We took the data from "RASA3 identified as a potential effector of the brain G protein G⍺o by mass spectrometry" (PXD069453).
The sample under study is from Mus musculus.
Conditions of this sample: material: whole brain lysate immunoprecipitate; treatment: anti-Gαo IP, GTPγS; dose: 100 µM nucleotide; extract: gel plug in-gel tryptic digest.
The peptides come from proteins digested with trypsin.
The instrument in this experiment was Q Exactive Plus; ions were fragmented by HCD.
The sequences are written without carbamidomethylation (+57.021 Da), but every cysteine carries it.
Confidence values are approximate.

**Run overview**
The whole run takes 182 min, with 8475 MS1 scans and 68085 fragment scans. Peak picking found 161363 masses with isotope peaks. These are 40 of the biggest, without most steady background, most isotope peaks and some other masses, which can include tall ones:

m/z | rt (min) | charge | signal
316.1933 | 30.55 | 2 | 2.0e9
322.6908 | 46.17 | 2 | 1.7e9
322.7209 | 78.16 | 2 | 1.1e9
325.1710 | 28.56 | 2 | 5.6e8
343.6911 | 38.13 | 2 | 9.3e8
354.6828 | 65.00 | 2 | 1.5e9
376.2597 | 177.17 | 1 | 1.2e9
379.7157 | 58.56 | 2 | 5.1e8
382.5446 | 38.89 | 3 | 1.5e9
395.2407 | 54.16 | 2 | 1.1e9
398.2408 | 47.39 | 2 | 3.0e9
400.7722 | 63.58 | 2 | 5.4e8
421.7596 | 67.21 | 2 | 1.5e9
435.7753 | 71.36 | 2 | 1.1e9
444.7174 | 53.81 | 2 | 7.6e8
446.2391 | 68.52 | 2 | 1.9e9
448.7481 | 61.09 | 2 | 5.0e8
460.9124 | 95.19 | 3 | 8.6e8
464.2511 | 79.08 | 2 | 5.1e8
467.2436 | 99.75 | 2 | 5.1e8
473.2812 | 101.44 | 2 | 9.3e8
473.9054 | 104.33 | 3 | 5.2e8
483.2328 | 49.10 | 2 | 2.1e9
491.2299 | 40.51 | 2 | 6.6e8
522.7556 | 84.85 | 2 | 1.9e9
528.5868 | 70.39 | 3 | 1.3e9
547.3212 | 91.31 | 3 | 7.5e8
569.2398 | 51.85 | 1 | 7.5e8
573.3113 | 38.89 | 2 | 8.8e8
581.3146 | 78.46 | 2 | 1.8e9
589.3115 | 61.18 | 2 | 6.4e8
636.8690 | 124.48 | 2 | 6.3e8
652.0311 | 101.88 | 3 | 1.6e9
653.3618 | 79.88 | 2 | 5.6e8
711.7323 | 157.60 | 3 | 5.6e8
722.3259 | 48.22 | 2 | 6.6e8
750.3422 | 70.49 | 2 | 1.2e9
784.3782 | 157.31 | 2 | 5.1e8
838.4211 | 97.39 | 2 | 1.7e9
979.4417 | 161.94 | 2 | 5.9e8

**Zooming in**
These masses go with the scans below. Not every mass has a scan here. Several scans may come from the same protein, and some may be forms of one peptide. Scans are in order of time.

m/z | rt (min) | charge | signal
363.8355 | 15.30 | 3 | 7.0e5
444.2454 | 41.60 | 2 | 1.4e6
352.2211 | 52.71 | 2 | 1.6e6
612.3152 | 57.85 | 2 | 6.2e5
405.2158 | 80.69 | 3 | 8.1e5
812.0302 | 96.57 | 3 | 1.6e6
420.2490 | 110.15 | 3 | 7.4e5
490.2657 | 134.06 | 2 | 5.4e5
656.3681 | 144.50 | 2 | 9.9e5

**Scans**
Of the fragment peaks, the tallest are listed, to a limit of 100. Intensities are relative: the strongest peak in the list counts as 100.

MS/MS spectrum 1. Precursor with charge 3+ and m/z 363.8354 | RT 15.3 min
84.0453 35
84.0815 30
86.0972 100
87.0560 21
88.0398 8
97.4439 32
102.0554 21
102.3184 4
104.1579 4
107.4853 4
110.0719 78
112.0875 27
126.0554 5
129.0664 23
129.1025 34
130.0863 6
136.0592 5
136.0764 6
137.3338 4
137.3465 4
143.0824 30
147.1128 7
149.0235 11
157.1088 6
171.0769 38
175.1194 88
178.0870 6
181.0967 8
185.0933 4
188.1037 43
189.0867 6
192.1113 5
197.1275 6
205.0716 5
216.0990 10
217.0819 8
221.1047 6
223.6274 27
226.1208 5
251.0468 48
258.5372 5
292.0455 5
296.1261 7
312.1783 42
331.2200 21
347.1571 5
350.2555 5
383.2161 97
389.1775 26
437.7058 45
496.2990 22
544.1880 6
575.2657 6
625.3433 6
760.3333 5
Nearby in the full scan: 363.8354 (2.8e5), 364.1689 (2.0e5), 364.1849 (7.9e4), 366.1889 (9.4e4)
Peak identities:
175.1194: y(1)
331.2200: y(2)
223.6274: y(3)++
389.1775: y(6)++
437.7058: y(7)++
216.0990: b(2)
157.1088: y(1)-H2O
296.1261: b(3)-NH3
87.0560: a(1)
188.1037: a(2)
544.1880: internal PSEDD
84.0453: immonium E-H2O
88.0398: immonium D
102.0554: immonium E
112.0875: immonium R-NH3
First choice: NTPSEDDRR [0.98]

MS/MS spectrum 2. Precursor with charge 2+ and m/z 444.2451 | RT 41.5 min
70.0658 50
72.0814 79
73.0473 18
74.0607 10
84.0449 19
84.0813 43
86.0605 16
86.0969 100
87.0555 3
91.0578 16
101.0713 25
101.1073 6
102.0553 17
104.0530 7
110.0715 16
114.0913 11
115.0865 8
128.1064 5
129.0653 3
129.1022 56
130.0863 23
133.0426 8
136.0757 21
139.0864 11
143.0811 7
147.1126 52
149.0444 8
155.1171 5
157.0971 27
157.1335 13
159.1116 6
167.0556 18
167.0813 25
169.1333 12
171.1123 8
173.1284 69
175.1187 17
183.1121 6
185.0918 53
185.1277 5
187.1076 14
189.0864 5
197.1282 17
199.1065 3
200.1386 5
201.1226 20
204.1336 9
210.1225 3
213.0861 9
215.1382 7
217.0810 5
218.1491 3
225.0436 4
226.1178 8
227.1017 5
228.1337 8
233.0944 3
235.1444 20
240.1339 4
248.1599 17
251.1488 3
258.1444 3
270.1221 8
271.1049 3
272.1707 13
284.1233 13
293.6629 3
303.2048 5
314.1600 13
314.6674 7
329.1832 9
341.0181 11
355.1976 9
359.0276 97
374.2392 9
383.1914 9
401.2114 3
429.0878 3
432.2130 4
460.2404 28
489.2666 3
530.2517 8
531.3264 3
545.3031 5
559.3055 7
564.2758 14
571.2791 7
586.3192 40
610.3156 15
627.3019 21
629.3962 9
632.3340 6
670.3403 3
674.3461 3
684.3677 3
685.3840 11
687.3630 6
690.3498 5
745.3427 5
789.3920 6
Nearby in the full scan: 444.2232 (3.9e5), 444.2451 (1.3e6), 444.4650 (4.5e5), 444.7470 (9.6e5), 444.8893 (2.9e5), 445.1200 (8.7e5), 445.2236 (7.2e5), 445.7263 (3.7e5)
Peak identities:
147.1126: y(1)
248.1599: y(2)
460.2404: y(4)
559.3055: y(5)
687.3630: y(6)
201.1226: b(2)
329.1832: b(3)
129.1022: y(1)-H2O
130.0863: y(1)-NH3
670.3403: y(6)-NH3
183.1121: b(2)-H2O
74.0607: a(1)
173.1284: a(2)
70.0658: immonium P
72.0814: immonium V
84.0449: immonium Q-NH3
84.0813: immonium K-NH3
101.0713: immonium Q
101.1073: immonium K
First choice: TVQVPDTK [0.95]

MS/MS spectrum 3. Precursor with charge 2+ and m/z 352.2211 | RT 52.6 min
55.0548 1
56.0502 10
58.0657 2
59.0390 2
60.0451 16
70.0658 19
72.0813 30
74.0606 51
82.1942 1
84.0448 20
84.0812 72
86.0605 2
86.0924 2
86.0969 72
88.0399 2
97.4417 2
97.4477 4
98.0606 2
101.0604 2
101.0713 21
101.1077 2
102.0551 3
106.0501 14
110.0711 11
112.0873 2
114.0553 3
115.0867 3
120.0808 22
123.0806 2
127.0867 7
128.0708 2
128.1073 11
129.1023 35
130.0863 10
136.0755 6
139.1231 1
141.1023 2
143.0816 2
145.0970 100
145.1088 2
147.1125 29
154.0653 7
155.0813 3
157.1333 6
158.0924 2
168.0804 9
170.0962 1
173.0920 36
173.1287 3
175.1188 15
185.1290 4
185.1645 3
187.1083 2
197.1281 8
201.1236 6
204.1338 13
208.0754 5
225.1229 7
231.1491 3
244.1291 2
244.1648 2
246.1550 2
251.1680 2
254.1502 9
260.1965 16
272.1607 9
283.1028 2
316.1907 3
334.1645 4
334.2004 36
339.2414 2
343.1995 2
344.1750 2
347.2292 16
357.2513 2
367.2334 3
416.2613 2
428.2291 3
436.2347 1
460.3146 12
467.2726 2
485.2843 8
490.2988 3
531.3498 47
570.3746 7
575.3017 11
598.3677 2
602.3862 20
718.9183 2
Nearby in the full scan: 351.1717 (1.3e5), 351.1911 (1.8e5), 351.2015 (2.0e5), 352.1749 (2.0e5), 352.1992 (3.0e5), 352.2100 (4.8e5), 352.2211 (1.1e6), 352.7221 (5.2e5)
Peak identities:
147.1125: y(1)
260.1965: y(2)
347.2292: y(3)
460.3146: y(4)
531.3498: y(5)
602.3862: y(6)
173.0920: b(2)
244.1291: b(3)
129.1023: y(1)-H2O
130.0863: y(1)-NH3
155.0813: b(2)-H2O
74.0606: a(1)
145.0970: a(2)
115.0867: internal AA-CO
143.0816: internal AA
157.1333: internal AL-CO
173.1287: internal LS-CO
185.1290: internal AL
201.1236: internal LS
254.1502: internal ALS-H2O
272.1607: internal ALS
343.1995: internal AALS
60.0451: immonium S
84.0812: immonium K-NH3
86.0969: immonium L/I
101.1077: immonium K
First choice: TAALSLK [0.99]

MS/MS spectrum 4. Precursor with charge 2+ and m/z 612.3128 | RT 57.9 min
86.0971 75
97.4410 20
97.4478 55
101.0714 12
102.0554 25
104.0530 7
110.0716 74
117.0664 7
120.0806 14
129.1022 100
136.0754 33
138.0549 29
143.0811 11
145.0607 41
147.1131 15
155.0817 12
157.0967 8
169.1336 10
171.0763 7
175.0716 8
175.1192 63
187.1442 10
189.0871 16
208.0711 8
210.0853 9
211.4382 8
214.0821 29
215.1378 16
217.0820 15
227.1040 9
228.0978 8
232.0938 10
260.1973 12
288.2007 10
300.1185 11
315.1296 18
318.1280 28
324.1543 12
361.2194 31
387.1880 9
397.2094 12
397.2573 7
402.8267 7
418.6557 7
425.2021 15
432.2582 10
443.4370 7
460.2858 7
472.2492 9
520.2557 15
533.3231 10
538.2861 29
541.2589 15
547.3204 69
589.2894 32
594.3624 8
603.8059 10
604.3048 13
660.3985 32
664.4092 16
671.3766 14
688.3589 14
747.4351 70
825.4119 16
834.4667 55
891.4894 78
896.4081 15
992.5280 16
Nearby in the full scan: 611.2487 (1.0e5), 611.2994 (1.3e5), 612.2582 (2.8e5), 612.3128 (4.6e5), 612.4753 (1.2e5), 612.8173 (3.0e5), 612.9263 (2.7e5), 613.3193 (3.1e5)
Peak identities:
175.1192: y(1)
361.2194: y(3)
460.2858: y(4)
547.3204: y(5)
660.3985: y(6)
747.4351: y(7)
834.4667: y(8)
891.4894: y(9)
992.5280: y(10)
145.0607: b(2)
232.0938: b(3)
214.0821: b(3)-H2O
315.1296: b(4)-H2O
117.0664: a(2)
603.8059: parent-NH3++
171.0763: internal ST-H2O
175.0716: internal SS
189.0871: internal ST
86.0971: immonium L/I
604.3048: parent-NH3++ 13C
First choice: SGSTGSSLSVSVR [0.99]

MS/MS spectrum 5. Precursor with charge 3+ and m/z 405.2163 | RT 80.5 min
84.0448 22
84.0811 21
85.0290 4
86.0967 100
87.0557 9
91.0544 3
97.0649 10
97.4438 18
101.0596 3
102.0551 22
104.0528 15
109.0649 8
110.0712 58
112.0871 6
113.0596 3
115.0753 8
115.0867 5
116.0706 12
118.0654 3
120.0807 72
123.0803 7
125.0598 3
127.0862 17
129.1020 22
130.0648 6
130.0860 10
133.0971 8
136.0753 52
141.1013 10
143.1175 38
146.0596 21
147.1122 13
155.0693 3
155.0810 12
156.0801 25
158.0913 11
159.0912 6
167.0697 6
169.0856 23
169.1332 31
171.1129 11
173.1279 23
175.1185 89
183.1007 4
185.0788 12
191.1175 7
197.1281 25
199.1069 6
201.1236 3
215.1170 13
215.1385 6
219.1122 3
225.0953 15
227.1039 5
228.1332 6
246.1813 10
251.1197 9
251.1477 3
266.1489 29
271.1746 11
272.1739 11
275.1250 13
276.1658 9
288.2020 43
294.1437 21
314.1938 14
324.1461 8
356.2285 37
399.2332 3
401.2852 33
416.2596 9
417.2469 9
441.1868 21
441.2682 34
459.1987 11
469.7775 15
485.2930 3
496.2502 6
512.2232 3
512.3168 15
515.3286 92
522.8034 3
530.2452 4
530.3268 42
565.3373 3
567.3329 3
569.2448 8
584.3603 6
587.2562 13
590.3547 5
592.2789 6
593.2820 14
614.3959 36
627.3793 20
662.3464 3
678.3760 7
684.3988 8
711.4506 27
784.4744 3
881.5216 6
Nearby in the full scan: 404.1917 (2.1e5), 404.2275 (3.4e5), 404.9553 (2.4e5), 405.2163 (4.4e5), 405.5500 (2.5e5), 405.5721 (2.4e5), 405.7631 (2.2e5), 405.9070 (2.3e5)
Peak identities:
175.1185: y(1)
288.2020: y(2)
401.2852: y(3)
530.3268: y(4)
627.3793: y(5)
314.1938: y(5)++
684.3988: y(6)
225.0953: b(2)
459.1987: b(4)
587.2562: b(6)
158.0913: y(1)-NH3
271.1746: y(2)-NH3
512.3168: y(4)-H2O
441.1868: b(4)-H2O
512.2232: b(5)-H2O
569.2448: b(6)-H2O
84.0448: immonium E-H2O
86.0967: immonium L/I
102.0551: immonium E
110.0712: immonium H
112.0871: immonium R-NH3
120.0807: immonium F
First choice: HSFSAGPELLR [0.99]

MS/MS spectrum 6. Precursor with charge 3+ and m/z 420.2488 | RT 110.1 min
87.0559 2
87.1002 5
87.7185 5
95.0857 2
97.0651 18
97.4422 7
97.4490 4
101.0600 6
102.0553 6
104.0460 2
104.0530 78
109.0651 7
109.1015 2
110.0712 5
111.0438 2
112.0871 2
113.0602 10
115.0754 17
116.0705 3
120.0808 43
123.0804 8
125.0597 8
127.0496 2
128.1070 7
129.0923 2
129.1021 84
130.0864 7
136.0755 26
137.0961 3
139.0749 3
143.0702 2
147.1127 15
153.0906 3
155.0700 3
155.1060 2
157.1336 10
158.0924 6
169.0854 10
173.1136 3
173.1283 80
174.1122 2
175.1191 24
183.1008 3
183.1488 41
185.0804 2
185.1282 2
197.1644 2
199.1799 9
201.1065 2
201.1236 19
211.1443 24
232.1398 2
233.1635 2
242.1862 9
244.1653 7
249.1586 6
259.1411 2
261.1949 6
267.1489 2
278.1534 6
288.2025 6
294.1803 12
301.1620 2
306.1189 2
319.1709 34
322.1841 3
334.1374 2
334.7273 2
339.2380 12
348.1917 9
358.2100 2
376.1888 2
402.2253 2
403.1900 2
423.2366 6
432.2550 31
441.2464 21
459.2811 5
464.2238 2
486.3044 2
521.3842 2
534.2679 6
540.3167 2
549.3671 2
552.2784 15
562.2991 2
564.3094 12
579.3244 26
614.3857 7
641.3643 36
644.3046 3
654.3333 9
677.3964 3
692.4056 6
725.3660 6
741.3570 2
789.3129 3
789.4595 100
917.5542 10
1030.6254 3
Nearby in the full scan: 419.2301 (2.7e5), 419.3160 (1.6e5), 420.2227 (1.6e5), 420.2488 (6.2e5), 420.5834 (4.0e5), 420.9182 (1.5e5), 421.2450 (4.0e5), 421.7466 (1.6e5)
Peak identities:
175.1191: y(1)
232.1398: y(2)
319.1709: y(3)
432.2550: y(4)
579.3244: y(5)
692.4056: y(6)
789.4595: y(7)
917.5542: y(8)
459.2811: y(8)++
158.0924: y(1)-NH3
301.1620: y(3)-H2O
562.2991: y(5)-NH3
201.1065: a(2)
339.2380: internal PLK
348.1917: internal FLS
358.2100: internal PIF
486.3044: internal KPIF
104.0530: immonium M
112.0871: immonium R-NH3
120.0808: immonium F
First choice: MPLKPIFLSGR [0.99]

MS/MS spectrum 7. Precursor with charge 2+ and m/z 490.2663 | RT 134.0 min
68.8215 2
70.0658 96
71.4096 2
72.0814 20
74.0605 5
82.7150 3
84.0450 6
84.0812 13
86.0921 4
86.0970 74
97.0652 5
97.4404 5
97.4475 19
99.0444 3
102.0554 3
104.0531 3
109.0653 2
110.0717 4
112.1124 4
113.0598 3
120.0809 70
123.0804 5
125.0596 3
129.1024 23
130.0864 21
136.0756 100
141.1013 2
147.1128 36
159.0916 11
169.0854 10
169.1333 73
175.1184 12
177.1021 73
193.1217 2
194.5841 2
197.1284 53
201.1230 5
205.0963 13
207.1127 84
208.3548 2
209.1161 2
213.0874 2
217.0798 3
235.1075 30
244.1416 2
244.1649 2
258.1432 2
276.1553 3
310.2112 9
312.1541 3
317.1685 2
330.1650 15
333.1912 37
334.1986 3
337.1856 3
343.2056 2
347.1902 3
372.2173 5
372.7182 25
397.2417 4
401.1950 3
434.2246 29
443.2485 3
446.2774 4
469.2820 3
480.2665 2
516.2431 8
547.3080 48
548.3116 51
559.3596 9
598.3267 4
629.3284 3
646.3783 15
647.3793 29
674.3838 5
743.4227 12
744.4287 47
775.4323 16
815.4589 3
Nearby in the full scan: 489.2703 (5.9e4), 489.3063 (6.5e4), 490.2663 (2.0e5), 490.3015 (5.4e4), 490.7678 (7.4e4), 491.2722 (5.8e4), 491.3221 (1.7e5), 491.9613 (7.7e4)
Peak identities:
147.1128: y(1)
333.1912: y(2)
446.2774: y(3)
559.3596: y(4)
674.3838: y(5)
775.4323: y(6)
205.0963: b(2)
129.1024: y(1)-H2O
130.0864: y(1)-NH3
516.2431: b(5)-H2O
629.3284: b(6)-H2O
177.1021: a(2)
312.1541: internal TDL-H2O
330.1650: internal TDL
443.2485: internal TDLI
74.0605: immonium T
84.0812: immonium K-NH3
86.0970: immonium L/I
120.0809: immonium F
159.0916: immonium W
First choice: GFTDLIWK [0.99]

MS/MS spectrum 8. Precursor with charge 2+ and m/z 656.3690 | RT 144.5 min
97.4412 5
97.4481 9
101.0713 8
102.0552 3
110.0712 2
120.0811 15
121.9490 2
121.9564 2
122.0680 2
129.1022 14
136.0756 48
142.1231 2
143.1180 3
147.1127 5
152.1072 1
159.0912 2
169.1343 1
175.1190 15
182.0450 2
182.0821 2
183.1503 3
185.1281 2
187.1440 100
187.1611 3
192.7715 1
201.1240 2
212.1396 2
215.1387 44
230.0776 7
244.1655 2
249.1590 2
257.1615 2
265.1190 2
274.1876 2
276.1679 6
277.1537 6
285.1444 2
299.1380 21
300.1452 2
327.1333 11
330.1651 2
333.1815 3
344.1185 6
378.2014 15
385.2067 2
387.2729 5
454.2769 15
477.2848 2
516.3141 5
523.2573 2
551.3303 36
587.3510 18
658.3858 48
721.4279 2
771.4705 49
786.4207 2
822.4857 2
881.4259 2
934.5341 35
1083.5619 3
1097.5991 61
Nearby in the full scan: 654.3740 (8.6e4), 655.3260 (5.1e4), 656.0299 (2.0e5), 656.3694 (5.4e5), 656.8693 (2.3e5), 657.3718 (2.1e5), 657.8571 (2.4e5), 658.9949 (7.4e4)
Peak identities:
175.1190: y(1)
274.1876: y(2)
387.2729: y(3)
516.3141: y(4)
587.3510: y(5)
658.3858: y(6)
771.4705: y(7)
934.5341: y(8)
1097.5991: y(9)
215.1387: b(2)
378.2014: b(3)
257.1615: y(2)-NH3
523.2573: b(4)-H2O
187.1440: a(2)
185.1281: internal LA
249.1590: internal IY-CO
277.1537: internal IY
299.1380: internal YY-CO
327.1333: internal YY
385.2067: internal LAAE
102.0552: immonium E
136.0756: immonium Y
First choice: TIYYLAAELVR [0.99]

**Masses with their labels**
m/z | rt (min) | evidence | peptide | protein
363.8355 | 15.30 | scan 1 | NTPSEDDRR | Arfgef3
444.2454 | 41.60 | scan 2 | TVQVPDTK | Arfgef3
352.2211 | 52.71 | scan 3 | TAALSLK | Arfgef3
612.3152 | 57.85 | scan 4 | SGSTGSSLSVSVR | Arfgef3
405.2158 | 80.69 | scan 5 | HSFSAGPELLR | Arfgef3
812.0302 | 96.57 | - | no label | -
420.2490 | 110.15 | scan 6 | MPLKPIFLSGR | Arfgef3
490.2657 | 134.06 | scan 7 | GFTDLIWK | Arfgef3
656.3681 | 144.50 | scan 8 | TIYYLAAELVR | Arfgef3

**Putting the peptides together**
- Scans 1, 2, 3, 4, 5, 6, 7 and 8: 8 peptides of Brefeldin A-inhibited guanine nucleotide-exchange protein 3 (Arfgef3, Q3UGY8). These scans cover residues 251-258, 321-331, 651-657, 1403-1413, 1742-1749, 1954-1962, 2071-2081 and 2088-2100 of its 2170 residues.